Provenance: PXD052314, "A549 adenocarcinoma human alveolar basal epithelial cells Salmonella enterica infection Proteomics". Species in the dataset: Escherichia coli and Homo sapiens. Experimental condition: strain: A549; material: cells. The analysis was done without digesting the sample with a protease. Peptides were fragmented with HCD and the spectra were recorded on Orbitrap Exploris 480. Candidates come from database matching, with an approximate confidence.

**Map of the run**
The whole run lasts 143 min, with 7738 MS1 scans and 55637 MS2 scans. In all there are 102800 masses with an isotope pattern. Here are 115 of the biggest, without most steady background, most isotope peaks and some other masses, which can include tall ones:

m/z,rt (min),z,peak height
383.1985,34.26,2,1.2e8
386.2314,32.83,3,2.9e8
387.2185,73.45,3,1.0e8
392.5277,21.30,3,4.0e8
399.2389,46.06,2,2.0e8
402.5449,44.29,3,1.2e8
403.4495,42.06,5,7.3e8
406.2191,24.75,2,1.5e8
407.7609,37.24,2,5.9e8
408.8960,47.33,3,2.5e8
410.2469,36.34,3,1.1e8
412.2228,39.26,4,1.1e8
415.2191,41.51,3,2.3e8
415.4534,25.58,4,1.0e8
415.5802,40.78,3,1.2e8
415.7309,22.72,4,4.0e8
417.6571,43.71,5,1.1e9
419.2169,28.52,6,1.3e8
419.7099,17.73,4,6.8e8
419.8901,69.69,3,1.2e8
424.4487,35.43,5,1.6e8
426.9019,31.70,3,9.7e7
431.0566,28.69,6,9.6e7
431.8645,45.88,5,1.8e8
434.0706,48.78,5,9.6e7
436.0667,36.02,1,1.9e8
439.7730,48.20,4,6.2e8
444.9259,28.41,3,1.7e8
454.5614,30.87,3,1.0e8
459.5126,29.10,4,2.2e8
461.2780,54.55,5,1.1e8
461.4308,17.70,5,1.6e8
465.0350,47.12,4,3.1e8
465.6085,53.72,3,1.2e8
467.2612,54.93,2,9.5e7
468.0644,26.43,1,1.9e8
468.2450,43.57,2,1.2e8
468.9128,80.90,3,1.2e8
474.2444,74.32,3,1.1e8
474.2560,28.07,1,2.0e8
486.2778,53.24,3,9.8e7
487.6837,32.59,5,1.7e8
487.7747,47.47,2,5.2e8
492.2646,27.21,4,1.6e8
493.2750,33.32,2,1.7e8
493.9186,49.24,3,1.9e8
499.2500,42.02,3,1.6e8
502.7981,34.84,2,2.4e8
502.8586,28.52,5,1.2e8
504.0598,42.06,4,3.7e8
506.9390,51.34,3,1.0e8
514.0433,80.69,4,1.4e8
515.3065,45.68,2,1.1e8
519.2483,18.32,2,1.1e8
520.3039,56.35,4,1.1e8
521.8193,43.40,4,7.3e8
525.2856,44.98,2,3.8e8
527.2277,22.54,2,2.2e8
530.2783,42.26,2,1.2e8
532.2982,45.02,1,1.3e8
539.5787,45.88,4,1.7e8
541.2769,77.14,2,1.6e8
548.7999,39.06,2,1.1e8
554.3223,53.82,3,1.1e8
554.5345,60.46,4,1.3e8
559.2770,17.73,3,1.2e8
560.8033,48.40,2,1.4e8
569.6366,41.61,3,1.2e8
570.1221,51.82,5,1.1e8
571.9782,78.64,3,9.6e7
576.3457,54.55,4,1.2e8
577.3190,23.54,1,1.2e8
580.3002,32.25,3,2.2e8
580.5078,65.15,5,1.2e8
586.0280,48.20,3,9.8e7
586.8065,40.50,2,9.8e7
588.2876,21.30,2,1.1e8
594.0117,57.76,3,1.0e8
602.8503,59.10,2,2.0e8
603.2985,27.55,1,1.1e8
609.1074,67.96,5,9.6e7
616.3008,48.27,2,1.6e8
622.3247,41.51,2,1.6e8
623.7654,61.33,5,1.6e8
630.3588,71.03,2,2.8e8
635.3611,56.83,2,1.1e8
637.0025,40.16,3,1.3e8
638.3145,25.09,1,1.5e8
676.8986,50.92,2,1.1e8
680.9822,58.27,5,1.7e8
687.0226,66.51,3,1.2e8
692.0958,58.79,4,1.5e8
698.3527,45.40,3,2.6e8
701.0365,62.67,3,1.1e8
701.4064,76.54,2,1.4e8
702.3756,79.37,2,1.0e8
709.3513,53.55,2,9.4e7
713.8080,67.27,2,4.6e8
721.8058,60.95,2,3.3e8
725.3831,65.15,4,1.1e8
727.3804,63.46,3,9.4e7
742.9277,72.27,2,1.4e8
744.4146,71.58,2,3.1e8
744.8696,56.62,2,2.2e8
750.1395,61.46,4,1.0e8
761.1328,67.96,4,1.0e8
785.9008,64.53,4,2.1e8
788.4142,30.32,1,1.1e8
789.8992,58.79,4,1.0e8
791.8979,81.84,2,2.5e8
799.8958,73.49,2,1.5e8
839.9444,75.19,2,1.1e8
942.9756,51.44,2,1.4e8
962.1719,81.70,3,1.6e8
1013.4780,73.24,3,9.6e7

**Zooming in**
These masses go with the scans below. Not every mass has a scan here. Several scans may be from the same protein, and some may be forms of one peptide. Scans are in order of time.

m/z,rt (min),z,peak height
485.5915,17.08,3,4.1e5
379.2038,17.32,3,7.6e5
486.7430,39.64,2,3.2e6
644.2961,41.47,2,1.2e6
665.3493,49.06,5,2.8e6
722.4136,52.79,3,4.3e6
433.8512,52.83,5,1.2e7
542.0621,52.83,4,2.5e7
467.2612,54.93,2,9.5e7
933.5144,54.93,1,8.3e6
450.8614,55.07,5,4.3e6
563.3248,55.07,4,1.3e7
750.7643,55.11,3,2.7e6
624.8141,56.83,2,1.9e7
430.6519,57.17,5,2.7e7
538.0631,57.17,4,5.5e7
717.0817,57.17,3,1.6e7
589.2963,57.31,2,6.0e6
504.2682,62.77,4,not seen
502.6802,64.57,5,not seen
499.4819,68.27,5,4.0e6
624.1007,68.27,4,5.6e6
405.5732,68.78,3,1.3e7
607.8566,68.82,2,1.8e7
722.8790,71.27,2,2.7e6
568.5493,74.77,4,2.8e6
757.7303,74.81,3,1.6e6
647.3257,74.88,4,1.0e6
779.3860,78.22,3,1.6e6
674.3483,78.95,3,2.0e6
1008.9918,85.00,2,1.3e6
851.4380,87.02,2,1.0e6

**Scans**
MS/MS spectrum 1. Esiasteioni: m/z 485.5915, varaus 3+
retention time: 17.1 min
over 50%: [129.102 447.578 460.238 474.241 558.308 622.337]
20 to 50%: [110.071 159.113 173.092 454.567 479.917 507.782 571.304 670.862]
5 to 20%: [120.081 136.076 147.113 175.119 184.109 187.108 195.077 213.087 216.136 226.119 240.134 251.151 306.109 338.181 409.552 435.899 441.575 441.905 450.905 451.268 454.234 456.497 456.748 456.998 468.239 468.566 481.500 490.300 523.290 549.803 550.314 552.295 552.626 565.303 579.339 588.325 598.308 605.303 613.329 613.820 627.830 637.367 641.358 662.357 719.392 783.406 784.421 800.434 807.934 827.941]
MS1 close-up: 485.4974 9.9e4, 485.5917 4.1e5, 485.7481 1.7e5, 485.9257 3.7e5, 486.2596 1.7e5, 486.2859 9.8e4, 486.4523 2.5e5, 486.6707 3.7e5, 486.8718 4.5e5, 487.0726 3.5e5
First choice: NPQTARQAHLYR, probability 99%
Source protein: Pyruvate kinase PKM (PKM, P14618)
Fragment ions:
110.07 imm. H
136.08 imm. Y
175.12 y1
184.11 a2
195.08 b2-NH3
338.18 y2
447.58 y11+++
451.27 y3
479.92 parent-NH3+++
507.78 y8++
558.31 y9++
571.30 y4-NH3
588.33 y4
613.33 y10-H2O++
613.82 y10-NH3++
622.34 y10++
662.36 y11-NH3++
670.86 y11++

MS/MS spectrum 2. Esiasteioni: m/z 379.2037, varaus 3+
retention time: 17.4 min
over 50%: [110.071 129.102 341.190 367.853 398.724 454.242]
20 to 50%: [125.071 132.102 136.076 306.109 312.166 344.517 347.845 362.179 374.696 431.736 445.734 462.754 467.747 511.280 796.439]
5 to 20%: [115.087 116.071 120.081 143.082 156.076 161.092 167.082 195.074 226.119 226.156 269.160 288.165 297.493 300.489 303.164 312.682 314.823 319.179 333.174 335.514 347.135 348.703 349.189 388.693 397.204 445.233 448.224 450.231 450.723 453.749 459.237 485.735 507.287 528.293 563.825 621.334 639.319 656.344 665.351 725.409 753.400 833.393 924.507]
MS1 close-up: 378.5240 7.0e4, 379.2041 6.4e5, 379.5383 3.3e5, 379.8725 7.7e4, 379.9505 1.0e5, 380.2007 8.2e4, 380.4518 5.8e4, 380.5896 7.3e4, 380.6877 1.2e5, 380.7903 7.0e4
Against scan 1, this peptide measures about 319.16 Da lighter. Shifted by that mass, divided by the ion's charge: that scan's y3 to 132.10 (y1 here), y4 to 269.16 (y2 here), y9++ to 398.72 (y7++ here), y10++ to 462.75 (y8++ here), y11++ to 511.28 (y9++ here).
First choice: NPQTARQAHL, probability 99%
Source protein: Pyruvate kinase PKM (PKM, P14618)
Fragment ions:
110.07 imm. H
132.10 y1
195.07 b2-NH3
226.12 y4-NH3++
269.16 y2
312.17 a3
312.68 y5++
341.19 y9+++
398.72 y7++
453.75 y8-H2O++
454.24 y8-NH3++
462.75 y8++
511.28 y9++
796.44 y7
924.51 y8

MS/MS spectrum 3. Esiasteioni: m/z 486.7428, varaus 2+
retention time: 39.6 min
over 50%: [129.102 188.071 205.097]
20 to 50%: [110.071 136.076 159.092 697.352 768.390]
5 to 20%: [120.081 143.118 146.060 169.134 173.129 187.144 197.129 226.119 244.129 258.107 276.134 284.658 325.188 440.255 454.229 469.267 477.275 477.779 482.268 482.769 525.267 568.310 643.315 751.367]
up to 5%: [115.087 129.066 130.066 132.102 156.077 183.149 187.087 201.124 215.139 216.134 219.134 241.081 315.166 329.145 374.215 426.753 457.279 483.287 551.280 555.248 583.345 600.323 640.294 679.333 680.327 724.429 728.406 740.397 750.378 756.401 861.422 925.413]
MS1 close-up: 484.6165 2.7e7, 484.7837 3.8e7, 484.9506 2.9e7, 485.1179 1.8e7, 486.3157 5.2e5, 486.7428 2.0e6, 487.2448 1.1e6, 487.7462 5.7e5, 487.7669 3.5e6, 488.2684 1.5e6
First choice: KDPVQEAW, probability 99%
Source protein: Pyruvate kinase PKM (PKM, P14618)
Fragment ions:
159.09 imm. W
187.09 y1-H2O
205.10 y1
216.13 a2
226.12 b2-H2O
244.13 b2
276.13 y2
284.66 b5++
325.19 PVQ internal
329.15 QEA internal
440.26 b4
454.23 PVQE internal
525.27 PVQEA internal
551.28 b5-NH3
568.31 b5
680.33 b6-NH3
697.35 b6
740.40 a7
750.38 b7-H2O
751.37 b7-NH3
768.39 b7

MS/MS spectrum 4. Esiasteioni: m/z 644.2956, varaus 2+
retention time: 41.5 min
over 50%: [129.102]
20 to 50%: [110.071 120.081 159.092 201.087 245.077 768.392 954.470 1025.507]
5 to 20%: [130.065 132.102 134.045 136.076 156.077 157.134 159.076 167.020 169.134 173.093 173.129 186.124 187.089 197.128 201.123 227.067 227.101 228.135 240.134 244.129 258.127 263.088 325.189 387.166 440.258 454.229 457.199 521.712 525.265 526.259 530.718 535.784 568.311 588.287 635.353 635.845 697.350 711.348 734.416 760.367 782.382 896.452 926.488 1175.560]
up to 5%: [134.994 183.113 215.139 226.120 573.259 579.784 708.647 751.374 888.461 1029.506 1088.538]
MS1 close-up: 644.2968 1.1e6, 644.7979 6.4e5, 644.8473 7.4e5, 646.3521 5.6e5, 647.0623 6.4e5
Relative to scan 3, the neutral mass is about 315.11 Da heavier. Shared peaks include scan 3's b2, b5, b6 and b7.
First choice: KDPVQEAWAED, probability 99%
Source protein: Pyruvate kinase PKM (PKM, P14618)
Fragment ions:
134.05 y1
159.09 imm. W
226.12 b2-H2O
227.10 b2-NH3
244.13 b2
245.08 y2-H2O
263.09 y2
325.19 PVQ internal
387.17 EAW internal
454.23 PVQE internal
525.27 PVQEA internal
568.31 b5
697.35 b6
711.35 PVQEAW internal
768.39 b7
954.47 b8
1025.51 b9

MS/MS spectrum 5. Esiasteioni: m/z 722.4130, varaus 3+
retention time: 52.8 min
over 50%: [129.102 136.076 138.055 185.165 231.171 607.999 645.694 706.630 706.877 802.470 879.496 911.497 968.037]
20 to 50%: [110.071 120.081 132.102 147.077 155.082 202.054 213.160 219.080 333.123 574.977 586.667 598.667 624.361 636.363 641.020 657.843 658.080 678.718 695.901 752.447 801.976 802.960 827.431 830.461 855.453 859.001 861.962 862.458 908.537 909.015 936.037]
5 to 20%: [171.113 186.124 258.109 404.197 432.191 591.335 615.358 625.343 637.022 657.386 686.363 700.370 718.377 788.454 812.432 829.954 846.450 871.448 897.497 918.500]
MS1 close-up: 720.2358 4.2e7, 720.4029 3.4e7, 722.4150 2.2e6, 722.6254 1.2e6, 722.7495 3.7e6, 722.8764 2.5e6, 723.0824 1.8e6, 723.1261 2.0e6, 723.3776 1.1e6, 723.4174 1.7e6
First choice: AM[+15.9949]NVGKARGFFKKGDVVIVL, probability 90%
Source protein: Pyruvate kinase PKM (PKM, P14618)
Fragment ions:
120.08 imm. F
132.10 y1
155.08 b2-CH4SO
213.16 y2-H2O
219.08 b2
231.17 y2
333.12 b3
404.20 a4
432.19 b4
812.43 b15++
827.43 b8-NH3
861.96 b16++
862.46 b16++ M+1
908.54 y17-NH3++
911.50 b17++
968.04 b18++

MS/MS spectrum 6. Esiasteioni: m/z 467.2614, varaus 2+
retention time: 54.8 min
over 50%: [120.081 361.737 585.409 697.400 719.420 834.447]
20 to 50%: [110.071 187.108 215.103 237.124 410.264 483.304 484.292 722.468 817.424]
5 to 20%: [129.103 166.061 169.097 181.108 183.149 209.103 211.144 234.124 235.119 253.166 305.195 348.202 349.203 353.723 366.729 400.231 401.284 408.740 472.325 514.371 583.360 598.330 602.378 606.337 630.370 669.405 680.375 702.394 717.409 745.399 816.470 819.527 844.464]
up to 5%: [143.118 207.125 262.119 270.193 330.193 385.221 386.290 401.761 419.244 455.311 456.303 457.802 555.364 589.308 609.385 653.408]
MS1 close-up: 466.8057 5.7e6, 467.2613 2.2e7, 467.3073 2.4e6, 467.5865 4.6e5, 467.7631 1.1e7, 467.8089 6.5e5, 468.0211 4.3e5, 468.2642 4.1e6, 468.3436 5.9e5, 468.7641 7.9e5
First choice: VDLRVNFA, probability 99%
Source protein: Pyruvate kinase PKM (PKM, P14618)
Fragment ions:
120.08 imm. F
187.11 a2
215.10 b2
234.12 NF-CO internal
237.12 y2
262.12 NF internal
270.19 LR internal
349.20 b6++
385.22 DLR internal
483.30 LRVN internal
484.29 b4
555.36 a5
583.36 b5
589.31 y5-NH3
606.34 y5
669.41 a6
680.38 b6-NH3
697.40 b6
702.39 y6-NH3
719.42 y6
816.47 a7
817.42 y7-NH3
834.45 y7
844.46 b7

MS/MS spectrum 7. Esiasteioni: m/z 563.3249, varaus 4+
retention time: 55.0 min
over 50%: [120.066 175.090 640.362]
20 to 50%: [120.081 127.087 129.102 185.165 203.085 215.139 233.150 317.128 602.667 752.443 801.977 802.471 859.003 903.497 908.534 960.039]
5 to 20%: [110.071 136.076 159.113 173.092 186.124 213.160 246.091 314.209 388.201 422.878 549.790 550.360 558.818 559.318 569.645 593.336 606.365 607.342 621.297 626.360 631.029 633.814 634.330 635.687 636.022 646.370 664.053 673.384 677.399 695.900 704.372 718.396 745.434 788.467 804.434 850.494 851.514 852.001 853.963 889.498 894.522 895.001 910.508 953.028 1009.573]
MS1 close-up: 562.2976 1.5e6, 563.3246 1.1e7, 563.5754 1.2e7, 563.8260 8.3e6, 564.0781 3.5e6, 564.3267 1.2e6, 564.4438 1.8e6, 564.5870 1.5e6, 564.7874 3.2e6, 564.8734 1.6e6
First choice: AMNVGKARGFFKKGDVVIVLT, probability 90%
Source protein: Pyruvate kinase PKM (PKM, P14618)
Fragment ions:
120.07 y1
120.08 imm. F
175.09 a2
185.17 VI-CO internal
186.12 GK internal
203.09 b2
213.16 VI internal
215.14 y2-H2O
233.15 y2
246.09 MN internal
314.21 y3-H2O
317.13 b3
558.82 parent-H2O++++
569.65 b16+++
602.67 b17+++
640.36 b18+++
673.38 b19+++
804.43 b15++
853.96 b16++
903.50 b17++
960.04 b18++
1009.57 b19++

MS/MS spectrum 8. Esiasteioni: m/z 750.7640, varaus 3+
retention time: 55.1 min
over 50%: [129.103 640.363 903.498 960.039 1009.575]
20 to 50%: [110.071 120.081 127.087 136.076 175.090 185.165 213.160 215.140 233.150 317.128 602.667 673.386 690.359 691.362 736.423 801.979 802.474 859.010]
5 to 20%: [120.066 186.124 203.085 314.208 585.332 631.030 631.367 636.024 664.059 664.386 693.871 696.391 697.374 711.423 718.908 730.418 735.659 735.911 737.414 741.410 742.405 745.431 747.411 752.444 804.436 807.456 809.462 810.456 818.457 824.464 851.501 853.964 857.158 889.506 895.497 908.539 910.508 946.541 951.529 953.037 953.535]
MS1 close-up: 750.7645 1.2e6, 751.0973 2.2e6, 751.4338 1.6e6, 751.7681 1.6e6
Same neutral mass as scan 7, in a different charge state and at about the same time. The peaks in common include scan 7's b3, b15++, b16++, b17++, b18++, b19++, y1 and y2.
First choice: AMNVGKARGFFKKGDVVIVLT, probability 90%
Source protein: Pyruvate kinase PKM (PKM, P14618)
Fragment ions:
120.07 y1
120.08 imm. F
175.09 a2
203.09 b2
215.14 y2-H2O
233.15 y2
314.21 y3-H2O
317.13 b3
804.44 b15++
853.96 b16++
903.50 b17++
951.53 b18-NH3++
960.04 b18++
1009.58 b19++

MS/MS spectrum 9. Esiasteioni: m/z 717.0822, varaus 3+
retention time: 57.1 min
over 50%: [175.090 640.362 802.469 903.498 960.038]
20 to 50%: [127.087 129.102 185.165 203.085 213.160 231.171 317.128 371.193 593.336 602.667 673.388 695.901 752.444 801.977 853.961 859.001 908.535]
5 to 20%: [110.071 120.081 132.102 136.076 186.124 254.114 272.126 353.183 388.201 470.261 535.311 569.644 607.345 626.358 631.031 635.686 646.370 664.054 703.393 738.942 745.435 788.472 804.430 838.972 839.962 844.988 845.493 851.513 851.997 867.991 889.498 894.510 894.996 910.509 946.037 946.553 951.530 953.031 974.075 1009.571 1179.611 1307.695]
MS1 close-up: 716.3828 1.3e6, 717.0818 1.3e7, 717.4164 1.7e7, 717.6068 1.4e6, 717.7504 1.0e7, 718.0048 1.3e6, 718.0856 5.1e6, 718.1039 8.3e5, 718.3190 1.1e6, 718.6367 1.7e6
Compared with scan 5, the neutral mass is about 15.99 Da lighter. Shared peaks include that scan's y1 and y2. Shifted by that mass, divided by the ion's charge: scan 5's b2 to 203.09, b3 to 317.13, b15++ to 804.43, b16++ to 853.96, b17++ to 903.50.
First choice: AMNVGKARGFFKKGDVVIVL, probability 90%
Source protein: Pyruvate kinase PKM (PKM, P14618)
Fragment ions:
120.08 imm. F
132.10 y1
175.09 a2
186.12 GK internal
203.09 b2
213.16 y2-H2O
231.17 y2
272.13 GDV internal
317.13 b3
371.19 GDVV internal
804.43 b15++
853.96 b16++
903.50 b17++
951.53 b18-NH3++
960.04 b18++
974.08 y18++
1009.57 b19++
1179.61 b11
1307.70 b12

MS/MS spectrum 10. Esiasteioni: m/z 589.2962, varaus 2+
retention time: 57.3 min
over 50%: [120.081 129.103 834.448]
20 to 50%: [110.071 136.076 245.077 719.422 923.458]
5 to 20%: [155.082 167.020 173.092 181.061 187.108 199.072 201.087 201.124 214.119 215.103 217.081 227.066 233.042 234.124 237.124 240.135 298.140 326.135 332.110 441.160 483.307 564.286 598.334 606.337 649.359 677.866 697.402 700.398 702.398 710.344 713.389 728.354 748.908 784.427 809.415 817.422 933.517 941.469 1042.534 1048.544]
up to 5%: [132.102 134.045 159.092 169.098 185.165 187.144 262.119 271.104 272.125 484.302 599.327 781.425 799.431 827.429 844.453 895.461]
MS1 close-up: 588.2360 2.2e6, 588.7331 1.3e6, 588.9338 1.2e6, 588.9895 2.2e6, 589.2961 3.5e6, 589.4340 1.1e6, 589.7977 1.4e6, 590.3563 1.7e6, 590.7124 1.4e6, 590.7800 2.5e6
Compared with scan 6, the neutral mass is about 244.07 Da heavier. The peaks in common include that scan's y2, y5, y6 and y7. Shifted by that mass: scan 6's b4 to 728.35 (b6 here), b5 to 827.43 (b7 here), b6 to 941.47 (b8 here).
First choice: EDVDLRVNFA, probability 99%
Source protein: Pyruvate kinase PKM (PKM, P14618)
Fragment ions:
120.08 imm. F
187.11 DV-CO internal
214.12 VN internal
215.10 DV internal
217.08 a2
227.07 b2-H2O
234.12 NF-CO internal
237.12 y2
245.08 b2
262.12 NF internal
326.14 b3-H2O
441.16 b4-H2O
483.31 LRVN internal
606.34 y5
702.40 y6-NH3
710.34 b6-H2O
719.42 y6
728.35 b6
799.43 a7
809.42 b7-H2O
817.42 y7-NH3
827.43 b7
834.45 y7
923.46 b8-H2O
933.52 y8
941.47 b8
1048.54 y9

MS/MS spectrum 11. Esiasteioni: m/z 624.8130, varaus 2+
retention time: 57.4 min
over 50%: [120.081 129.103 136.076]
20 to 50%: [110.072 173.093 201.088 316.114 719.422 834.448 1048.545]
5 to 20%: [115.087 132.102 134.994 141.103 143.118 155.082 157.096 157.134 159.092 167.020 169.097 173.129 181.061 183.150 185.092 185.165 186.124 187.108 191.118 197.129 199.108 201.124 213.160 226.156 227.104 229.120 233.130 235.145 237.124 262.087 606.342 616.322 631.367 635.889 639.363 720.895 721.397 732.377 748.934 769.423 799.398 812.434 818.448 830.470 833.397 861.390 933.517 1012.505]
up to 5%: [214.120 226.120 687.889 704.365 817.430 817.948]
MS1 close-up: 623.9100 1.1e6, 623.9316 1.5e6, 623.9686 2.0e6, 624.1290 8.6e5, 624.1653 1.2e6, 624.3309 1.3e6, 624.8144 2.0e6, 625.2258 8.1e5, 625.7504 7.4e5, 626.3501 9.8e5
Relative to scan 10, this peptide measures about 71.03 Da heavier. The peaks in common include that scan's y2, y5, y6, y7, y8 and y9. Moved by the same mass: that scan's b2 to 316.11 (b3 here), b6 to 799.40 (b7 here), b8 to 1012.51 (b9 here).
First choice: AEDVDLRVNFA, probability 99%
Source protein: Pyruvate kinase PKM (PKM, P14618)
Fragment ions:
120.08 imm. F
173.09 a2
201.09 b2
237.12 y2
316.11 b3
606.34 y5
719.42 y6
799.40 b7
834.45 y7
933.52 y8
1012.51 b9
1048.55 y9

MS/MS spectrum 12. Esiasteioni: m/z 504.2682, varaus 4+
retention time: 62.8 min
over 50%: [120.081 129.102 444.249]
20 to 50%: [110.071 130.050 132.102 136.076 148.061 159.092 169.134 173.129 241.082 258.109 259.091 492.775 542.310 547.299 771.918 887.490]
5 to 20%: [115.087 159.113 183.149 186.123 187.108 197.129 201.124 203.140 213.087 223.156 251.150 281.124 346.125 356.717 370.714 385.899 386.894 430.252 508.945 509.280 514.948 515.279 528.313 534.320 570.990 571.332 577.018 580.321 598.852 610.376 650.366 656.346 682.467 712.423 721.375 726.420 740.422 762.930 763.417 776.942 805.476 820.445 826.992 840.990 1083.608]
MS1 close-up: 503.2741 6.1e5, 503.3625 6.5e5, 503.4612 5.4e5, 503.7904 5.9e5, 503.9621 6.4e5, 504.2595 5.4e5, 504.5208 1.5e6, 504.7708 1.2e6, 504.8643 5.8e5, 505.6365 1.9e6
First choice: HLYRGIFPVLCKDPVQE, probability 99%
Source protein: Pyruvate kinase PKM (PKM, P14618)
Fragment ions:
110.07 imm. H
120.08 imm. F
130.05 y1-H2O
136.08 imm. Y
148.06 y1
169.13 PV-CO internal
197.13 PV internal
213.09 DP internal
223.16 a2
251.15 b2
258.11 y2-H2O
259.09 y2-NH3
370.71 b6++
444.25 b7++
492.78 b8++
514.95 b13+++
515.28 b13+++ M+1
542.31 b9++
547.30 b14+++
580.32 b15+++
598.85 b10++
656.35 PVLCKD internal
712.42 a6
740.42 b6
771.92 b13++
820.45 b14++
887.49 b7
1083.61 b9

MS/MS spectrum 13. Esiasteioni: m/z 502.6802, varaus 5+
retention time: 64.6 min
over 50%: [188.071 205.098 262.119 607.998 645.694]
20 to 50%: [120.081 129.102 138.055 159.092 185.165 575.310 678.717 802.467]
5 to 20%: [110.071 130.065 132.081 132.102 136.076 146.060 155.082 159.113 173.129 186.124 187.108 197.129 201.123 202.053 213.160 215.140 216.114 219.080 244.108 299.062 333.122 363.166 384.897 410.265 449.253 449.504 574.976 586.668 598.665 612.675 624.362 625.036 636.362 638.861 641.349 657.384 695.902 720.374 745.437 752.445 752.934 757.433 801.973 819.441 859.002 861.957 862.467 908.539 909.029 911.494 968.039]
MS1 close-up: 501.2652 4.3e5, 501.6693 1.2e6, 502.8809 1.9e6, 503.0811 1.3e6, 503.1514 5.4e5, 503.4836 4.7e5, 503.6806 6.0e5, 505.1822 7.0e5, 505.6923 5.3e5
Compared with scan 5, the neutral mass is about 344.15 Da heavier. The peaks in common include that scan's b2, b3, b16++, b17++ and b18++.
First choice: AM[+15.9949]NVGKARGFFKKGDVVIVLTGW, probability 90%
Source protein: Pyruvate kinase PKM (PKM, P14618)
Fragment ions:
120.08 imm. F
155.08 b2-CH4SO
159.09 imm. W
185.17 VI-CO internal
186.12 GK internal
197.13 LT-H2O internal
205.10 y1
213.16 VI internal
215.14 LT internal
219.08 b2
244.11 y2-H2O
262.12 y2
333.12 b3
363.17 y3
574.98 b16+++
575.31 b16+++ M+1
608.00 b17+++
645.69 b18+++
678.72 b19+++
861.96 b16++
911.49 b17++
968.04 b18++

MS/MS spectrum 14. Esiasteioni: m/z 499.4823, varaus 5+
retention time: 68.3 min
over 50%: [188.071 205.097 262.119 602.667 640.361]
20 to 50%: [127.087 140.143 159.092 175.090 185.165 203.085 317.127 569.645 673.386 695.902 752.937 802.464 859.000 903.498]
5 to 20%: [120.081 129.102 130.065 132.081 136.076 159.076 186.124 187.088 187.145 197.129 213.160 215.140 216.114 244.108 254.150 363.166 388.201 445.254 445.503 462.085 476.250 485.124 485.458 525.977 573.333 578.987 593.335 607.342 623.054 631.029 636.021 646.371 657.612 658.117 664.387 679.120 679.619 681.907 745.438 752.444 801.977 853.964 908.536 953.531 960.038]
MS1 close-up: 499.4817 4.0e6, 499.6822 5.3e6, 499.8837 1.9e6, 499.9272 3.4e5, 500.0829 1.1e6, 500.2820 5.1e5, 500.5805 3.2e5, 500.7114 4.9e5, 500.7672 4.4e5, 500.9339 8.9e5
Relative to scan 13, the neutral mass is about 15.99 Da lighter. The peaks in common include scan 13's y1, y2 and y3. Shifted by that mass, divided by the ion's charge: scan 13's b2 to 203.09, b3 to 317.13, b16++ to 853.96, b16+++ to 569.65, b17++ to 903.50.
First choice: AMNVGKARGFFKKGDVVIVLTGW, probability 90%
Source protein: Pyruvate kinase PKM (PKM, P14618)
Fragment ions:
120.08 imm. F
159.08 TG internal
159.09 imm. W
175.09 a2
185.17 VI-CO internal
186.12 GK internal
187.09 y1-H2O
187.15 LT-CO internal
197.13 LT-H2O internal
203.09 b2
205.10 y1
213.16 VI internal
215.14 LT internal
244.11 y2-H2O
262.12 y2
317.13 b3
363.17 y3
476.25 y4
569.65 b16+++
602.67 b17+++
640.36 b18+++
673.39 b19+++
853.96 b16++
903.50 b17++
960.04 b18++

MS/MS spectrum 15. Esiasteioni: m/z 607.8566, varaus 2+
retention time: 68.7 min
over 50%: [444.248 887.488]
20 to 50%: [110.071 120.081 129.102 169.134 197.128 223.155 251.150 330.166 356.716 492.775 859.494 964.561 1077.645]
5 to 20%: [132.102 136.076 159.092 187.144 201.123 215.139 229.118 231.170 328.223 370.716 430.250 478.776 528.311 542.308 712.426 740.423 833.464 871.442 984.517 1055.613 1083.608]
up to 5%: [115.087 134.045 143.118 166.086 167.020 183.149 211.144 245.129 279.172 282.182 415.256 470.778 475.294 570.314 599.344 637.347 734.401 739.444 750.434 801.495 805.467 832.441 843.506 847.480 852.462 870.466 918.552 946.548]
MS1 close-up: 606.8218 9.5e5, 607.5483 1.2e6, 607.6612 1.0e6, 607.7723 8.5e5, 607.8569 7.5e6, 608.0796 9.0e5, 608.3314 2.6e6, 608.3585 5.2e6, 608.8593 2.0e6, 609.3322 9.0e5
Relative to scan 12, this peptide measures about 799.35 Da lighter. Recurring here: that scan's b2, b6, b6++, b7, b7++, b8++, b9 and b9++.
First choice: HLYRGIFPVL, probability 99%
Source protein: Pyruvate kinase PKM (PKM, P14618)
Fragment ions:
110.07 imm. H
120.08 imm. F
132.10 y1
136.08 imm. Y
169.13 PV-CO internal
197.13 PV internal
223.16 a2
231.17 y2
245.13 FP internal
251.15 b2
328.22 y3
370.72 b6++
444.25 b7++
475.29 y4
492.78 b8++
542.31 b9++
570.31 b4
599.34 parent-NH3++
712.43 a6
740.42 b6
801.50 y7
859.49 a7
870.47 b7-NH3
887.49 b7
964.56 y8
1055.61 a9
1077.65 y9
1083.61 b9

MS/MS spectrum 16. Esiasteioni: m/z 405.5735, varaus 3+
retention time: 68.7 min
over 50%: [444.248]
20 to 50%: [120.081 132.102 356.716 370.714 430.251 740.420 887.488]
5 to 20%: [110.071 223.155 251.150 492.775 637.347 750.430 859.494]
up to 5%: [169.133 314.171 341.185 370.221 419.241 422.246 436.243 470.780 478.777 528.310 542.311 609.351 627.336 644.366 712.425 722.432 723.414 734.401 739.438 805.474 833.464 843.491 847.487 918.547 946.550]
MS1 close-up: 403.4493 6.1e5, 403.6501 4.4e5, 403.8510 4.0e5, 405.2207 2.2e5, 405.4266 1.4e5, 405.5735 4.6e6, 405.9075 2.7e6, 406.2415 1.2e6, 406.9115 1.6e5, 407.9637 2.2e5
Same neutral mass as scan 15, in a different charge state and at about the same time. Recurring here: that scan's b2, b6, b6++, b7, b7++, b8++, b9++ and y1.
First choice: HLYRGIFPVL, probability 99%
Source protein: Pyruvate kinase PKM (PKM, P14618)
Fragment ions:
110.07 imm. H
120.08 imm. F
132.10 y1
223.16 a2
251.15 b2
314.17 b5++
370.71 b6++
444.25 b7++
492.78 b8++
542.31 b9++
627.34 b5
712.43 a6
740.42 b6
859.49 a7
887.49 b7

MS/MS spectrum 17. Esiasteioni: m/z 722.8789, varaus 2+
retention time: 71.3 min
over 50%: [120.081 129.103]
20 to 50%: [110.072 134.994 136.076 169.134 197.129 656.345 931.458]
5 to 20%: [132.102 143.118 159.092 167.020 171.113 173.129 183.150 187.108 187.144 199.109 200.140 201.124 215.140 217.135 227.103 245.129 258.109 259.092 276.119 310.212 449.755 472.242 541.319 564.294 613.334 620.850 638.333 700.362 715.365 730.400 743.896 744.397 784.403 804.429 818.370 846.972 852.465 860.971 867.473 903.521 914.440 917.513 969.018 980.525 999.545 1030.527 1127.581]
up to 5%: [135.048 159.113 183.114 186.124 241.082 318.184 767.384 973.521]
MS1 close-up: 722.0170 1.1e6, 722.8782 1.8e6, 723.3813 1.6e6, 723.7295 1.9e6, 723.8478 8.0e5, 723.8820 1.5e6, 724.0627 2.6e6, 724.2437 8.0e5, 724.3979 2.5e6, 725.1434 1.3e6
First choice: GIFPVLCKDPVQE, probability 99%
Source protein: Pyruvate kinase PKM (PKM, P14618)
Fragment ions:
120.08 imm. F
143.12 a2
171.11 b2
258.11 y2-H2O
259.09 y2-NH3
276.12 y2
310.21 PVL internal
318.18 b3
472.24 y4
541.32 PVLCK internal
564.29 y10++
656.35 PVLCKD internal
715.37 y6
730.40 b7
818.37 y7
914.44 y8-NH3
931.46 y8
973.52 b9
1030.53 y9
1127.58 y10

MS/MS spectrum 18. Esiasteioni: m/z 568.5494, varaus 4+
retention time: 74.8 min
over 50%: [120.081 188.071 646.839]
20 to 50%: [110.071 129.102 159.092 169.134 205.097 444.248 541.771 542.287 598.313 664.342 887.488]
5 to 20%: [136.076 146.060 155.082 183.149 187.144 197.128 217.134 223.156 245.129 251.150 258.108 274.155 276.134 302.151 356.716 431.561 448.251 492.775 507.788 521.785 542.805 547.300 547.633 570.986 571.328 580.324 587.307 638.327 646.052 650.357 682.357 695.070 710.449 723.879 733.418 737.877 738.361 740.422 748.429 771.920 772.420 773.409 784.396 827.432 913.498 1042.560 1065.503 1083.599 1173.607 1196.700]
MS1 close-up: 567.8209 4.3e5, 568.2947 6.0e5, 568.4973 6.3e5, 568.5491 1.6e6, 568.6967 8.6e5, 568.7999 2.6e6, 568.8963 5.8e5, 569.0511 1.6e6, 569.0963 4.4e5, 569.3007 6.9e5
Compared with scan 12, this peptide measures about 257.12 Da heavier. Recurring here: scan 12's b2, b6, b7, b7++, b8++, b13++, b14+++ and b15+++.
First choice: HLYRGIFPVLCKDPVQEAW, probability 99%
Source protein: Pyruvate kinase PKM (PKM, P14618)
Fragment ions:
110.07 imm. H
120.08 imm. F
136.08 imm. Y
159.09 imm. W
205.10 y1
223.16 a2
251.15 b2
276.13 y2
444.25 b7++
492.78 b8++
547.30 b14+++
547.63 b14+++ M+1
580.32 b15+++
650.36 b11++
740.42 b6
771.92 b13++
772.42 b13++ M+1
887.49 b7
1196.70 b10

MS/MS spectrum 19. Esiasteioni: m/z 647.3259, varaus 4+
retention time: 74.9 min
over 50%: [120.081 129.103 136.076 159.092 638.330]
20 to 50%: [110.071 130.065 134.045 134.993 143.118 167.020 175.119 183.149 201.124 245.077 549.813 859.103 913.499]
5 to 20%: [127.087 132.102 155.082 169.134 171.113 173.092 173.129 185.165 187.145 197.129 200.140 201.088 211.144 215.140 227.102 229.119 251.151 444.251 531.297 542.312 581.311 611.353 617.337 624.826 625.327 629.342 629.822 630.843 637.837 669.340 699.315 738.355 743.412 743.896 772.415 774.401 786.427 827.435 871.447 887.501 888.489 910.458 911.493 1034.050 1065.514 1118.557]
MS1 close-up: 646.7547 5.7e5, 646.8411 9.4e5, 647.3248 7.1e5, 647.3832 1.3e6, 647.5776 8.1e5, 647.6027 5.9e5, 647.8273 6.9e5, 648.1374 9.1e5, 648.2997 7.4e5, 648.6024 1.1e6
Compared with scan 18, this peptide measures about 315.11 Da heavier. Recurring here: that scan's b2, b7 and b7++.
First choice: HLYRGIFPVLCKDPVQEAWAED, probability 60%
Source protein: Pyruvate kinase PKM (PKM, P14618), if the peptide is right
Fragment ions:
110.07 imm. H
120.08 imm. F
134.05 y1
136.08 imm. Y
159.09 imm. W
245.08 y2-H2O
251.15 b2
444.25 b7++
542.31 b9++
887.50 b7
1034.05 b18++

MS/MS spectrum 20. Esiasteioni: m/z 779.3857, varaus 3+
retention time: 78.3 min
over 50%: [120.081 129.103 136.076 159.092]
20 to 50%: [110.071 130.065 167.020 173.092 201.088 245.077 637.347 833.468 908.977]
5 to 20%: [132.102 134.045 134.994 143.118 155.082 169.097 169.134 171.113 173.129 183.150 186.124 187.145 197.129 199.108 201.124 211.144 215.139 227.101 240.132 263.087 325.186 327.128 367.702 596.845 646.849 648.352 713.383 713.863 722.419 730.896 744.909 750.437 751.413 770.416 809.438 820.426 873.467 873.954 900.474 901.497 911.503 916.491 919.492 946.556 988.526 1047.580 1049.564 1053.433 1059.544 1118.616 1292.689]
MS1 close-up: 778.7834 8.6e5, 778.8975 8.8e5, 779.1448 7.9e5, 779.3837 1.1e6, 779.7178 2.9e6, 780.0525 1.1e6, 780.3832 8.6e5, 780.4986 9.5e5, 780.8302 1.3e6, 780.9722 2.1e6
Against scan 4, the neutral mass is about 1048.56 Da heavier. Shared peaks include scan 4's y1 and y2. Moved by the same mass: scan 4's b2 to 1292.69 (b11 here).
First choice: YRGIFPVLCKDPVQEAWAED, probability 99%
Source protein: Pyruvate kinase PKM (PKM, P14618)
Fragment ions:
120.08 imm. F
134.05 y1
136.08 imm. Y
143.12 GI-CO internal
159.09 imm. W
169.13 PV-CO internal
171.11 GI internal
173.09 EA-CO internal
197.13 PV internal
201.09 EA internal
245.08 y2-H2O
263.09 y2
325.19 PVQ internal
367.70 b6++
637.35 b5
646.85 b11++
744.91 b13++
833.47 b7
873.47 b15++
900.47 b16-NH3++
908.98 b16++
946.56 b8
1049.56 b9
1292.69 b11

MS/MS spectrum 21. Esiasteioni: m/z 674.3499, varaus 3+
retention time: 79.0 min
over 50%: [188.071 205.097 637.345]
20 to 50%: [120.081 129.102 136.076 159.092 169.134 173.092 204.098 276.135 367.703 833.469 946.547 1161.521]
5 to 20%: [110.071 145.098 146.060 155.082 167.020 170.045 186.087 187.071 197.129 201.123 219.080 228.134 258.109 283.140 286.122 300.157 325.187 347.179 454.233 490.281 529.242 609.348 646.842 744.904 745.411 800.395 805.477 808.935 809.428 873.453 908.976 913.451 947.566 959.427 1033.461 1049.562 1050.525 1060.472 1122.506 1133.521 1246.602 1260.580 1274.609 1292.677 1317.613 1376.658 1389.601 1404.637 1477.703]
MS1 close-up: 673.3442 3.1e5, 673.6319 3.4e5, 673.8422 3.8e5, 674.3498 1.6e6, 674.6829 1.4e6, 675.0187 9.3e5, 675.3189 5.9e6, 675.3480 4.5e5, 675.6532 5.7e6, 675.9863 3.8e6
Compared with scan 18, this peptide measures about 250.14 Da lighter. Recurring here: that scan's y1 and y2. Moved by the same mass, divided by the ion's charge: that scan's b6 to 490.28 (b4 here), b7 to 637.35 (b5 here), b8++ to 367.70 (b6++ here), b10 to 946.55 (b8 here), b13++ to 646.84 (b11++ here).
First choice: YRGIFPVLCKDPVQEAW, probability 99%
Source protein: Pyruvate kinase PKM (PKM, P14618)
Fragment ions:
120.08 imm. F
136.08 imm. Y
159.09 imm. W
205.10 y1
276.14 y2
325.19 PVQ internal
367.70 b6++
454.23 PVQE internal
490.28 b4
529.24 y9-H2O++
609.35 a5
637.35 b5
646.84 b11++
744.90 b13++
745.41 b13++ M+1
805.48 a7
808.94 b14++
833.47 b7
873.45 b15++
908.98 b16++
946.55 b8
1049.56 b9
1292.68 b11

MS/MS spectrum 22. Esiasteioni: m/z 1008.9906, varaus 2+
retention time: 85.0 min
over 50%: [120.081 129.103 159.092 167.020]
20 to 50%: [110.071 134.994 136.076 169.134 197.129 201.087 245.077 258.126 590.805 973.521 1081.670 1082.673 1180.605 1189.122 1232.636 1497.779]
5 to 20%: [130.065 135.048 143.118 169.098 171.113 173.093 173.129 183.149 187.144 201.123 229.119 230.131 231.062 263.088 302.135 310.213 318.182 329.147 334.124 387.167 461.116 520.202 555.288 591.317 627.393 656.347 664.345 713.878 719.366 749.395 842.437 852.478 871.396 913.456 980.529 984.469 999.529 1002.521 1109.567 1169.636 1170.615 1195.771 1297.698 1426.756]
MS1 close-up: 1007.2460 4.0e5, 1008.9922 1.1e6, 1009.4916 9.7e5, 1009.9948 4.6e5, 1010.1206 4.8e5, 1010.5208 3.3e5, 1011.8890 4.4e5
Against scan 20, this peptide measures about 319.17 Da lighter. The peaks in common include that scan's y2. Moved by the same mass, divided by the ion's charge: scan 20's b5 to 318.18 (b3 here), b8 to 627.39 (b6 here), b11 to 973.52 (b9 here), b15++ to 713.88 (b13++ here), b16++ to 749.40 (b14++ here).
First choice: GIFPVLCKDPVQEAWAED, probability 98%
Source protein: Pyruvate kinase PKM (PKM, P14618)
Fragment ions:
120.08 imm. F
143.12 a2
159.09 imm. W
171.11 b2
245.08 y2-H2O
263.09 y2
310.21 PVL internal
318.18 b3
329.15 QEA internal
334.12 y3
387.17 EAW internal
520.20 y4
627.39 b6
656.35 PVLCKD internal
713.88 b13++
749.40 b14++
842.44 b15++
973.52 b9
1169.64 b11
1297.70 b12
1426.76 b13
1497.78 b14

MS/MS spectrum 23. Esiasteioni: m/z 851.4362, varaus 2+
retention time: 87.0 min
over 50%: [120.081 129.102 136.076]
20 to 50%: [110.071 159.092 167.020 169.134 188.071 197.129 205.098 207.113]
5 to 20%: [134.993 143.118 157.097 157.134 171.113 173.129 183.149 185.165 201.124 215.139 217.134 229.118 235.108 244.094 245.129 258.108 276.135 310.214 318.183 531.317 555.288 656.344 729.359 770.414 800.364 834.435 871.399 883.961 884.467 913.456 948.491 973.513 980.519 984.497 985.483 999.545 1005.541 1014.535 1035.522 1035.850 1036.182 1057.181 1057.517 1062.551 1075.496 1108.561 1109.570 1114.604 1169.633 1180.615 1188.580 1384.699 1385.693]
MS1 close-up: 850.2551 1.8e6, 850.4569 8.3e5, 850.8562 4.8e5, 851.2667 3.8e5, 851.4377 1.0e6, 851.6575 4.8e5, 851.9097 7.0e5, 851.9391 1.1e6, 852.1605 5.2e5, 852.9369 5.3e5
Compared with scan 17, this peptide measures about 257.11 Da heavier. Recurring here: that scan's b2, b3 and b9. Shifted by that mass: scan 17's y4 to 729.36 (y6 here), y7 to 1075.50 (y9 here), y8 to 1188.58 (y10 here), y10 to 1384.70 (y12 here).
First choice: GIFPVLCKDPVQEAW, probability 99%
Source protein: Pyruvate kinase PKM (PKM, P14618)
Fragment ions:
120.08 imm. F
143.12 a2
159.09 imm. W
171.11 b2
205.10 y1
276.14 y2
310.21 PVL internal
318.18 b3
656.34 PVLCKD internal
729.36 y6
973.51 b9
1075.50 y9
1169.63 b11
1188.58 y10
1384.70 y12
1385.69 y12 M+1

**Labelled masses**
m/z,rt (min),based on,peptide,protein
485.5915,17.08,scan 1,NPQTARQAHLYR,PKM
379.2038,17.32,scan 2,NPQTARQAHL,PKM
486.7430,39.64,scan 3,KDPVQEAW,PKM
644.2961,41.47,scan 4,KDPVQEAWAED,PKM
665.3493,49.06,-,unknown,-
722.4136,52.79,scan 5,AM[+15.9949]NVGKARGFFKKGDVVIVL,PKM
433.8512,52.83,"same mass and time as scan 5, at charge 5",AM[+15.9949]NVGKARGFFKKGDVVIVL,PKM
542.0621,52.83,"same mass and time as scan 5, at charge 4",AM[+15.9949]NVGKARGFFKKGDVVIVL,PKM
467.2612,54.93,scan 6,VDLRVNFA,PKM
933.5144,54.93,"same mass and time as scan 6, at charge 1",VDLRVNFA,PKM
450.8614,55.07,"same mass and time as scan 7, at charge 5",AMNVGKARGFFKKGDVVIVLT,PKM
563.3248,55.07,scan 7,AMNVGKARGFFKKGDVVIVLT,PKM
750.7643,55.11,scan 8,AMNVGKARGFFKKGDVVIVLT,PKM
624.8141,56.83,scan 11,AEDVDLRVNFA,PKM
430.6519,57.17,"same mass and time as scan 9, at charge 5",AMNVGKARGFFKKGDVVIVL,PKM
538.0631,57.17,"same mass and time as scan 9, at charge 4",AMNVGKARGFFKKGDVVIVL,PKM
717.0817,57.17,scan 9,AMNVGKARGFFKKGDVVIVL,PKM
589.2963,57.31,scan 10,EDVDLRVNFA,PKM
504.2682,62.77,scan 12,HLYRGIFPVLCKDPVQE,PKM
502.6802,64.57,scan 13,AM[+15.9949]NVGKARGFFKKGDVVIVLTGW,PKM
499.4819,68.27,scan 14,AMNVGKARGFFKKGDVVIVLTGW,PKM
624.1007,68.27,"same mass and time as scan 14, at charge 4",AMNVGKARGFFKKGDVVIVLTGW,PKM
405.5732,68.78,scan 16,HLYRGIFPVL,PKM
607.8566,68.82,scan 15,HLYRGIFPVL,PKM
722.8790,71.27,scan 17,GIFPVLCKDPVQE,PKM
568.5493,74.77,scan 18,HLYRGIFPVLCKDPVQEAW,PKM
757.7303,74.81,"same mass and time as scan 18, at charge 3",HLYRGIFPVLCKDPVQEAW,PKM
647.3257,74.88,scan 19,HLYRGIFPVLCKDPVQEAWAED (uncertain),"PKM, if the peptide is right"
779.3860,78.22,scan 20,YRGIFPVLCKDPVQEAWAED,PKM
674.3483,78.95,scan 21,YRGIFPVLCKDPVQEAW,PKM
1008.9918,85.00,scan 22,GIFPVLCKDPVQEAWAED,PKM
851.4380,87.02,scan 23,GIFPVLCKDPVQEAW,PKM

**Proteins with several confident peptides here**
- Scans 1, 2, 3, 4, 5, 6, 7, 8, 9, 10, 11, 12, 13, 14, 15, 16, 17, 18, 20, 21, 22 and 23: 18 peptides of Pyruvate kinase PKM (PKM, P14618). These scans cover residues 456-515 of its 531 residues. Scan 19 may belong here too.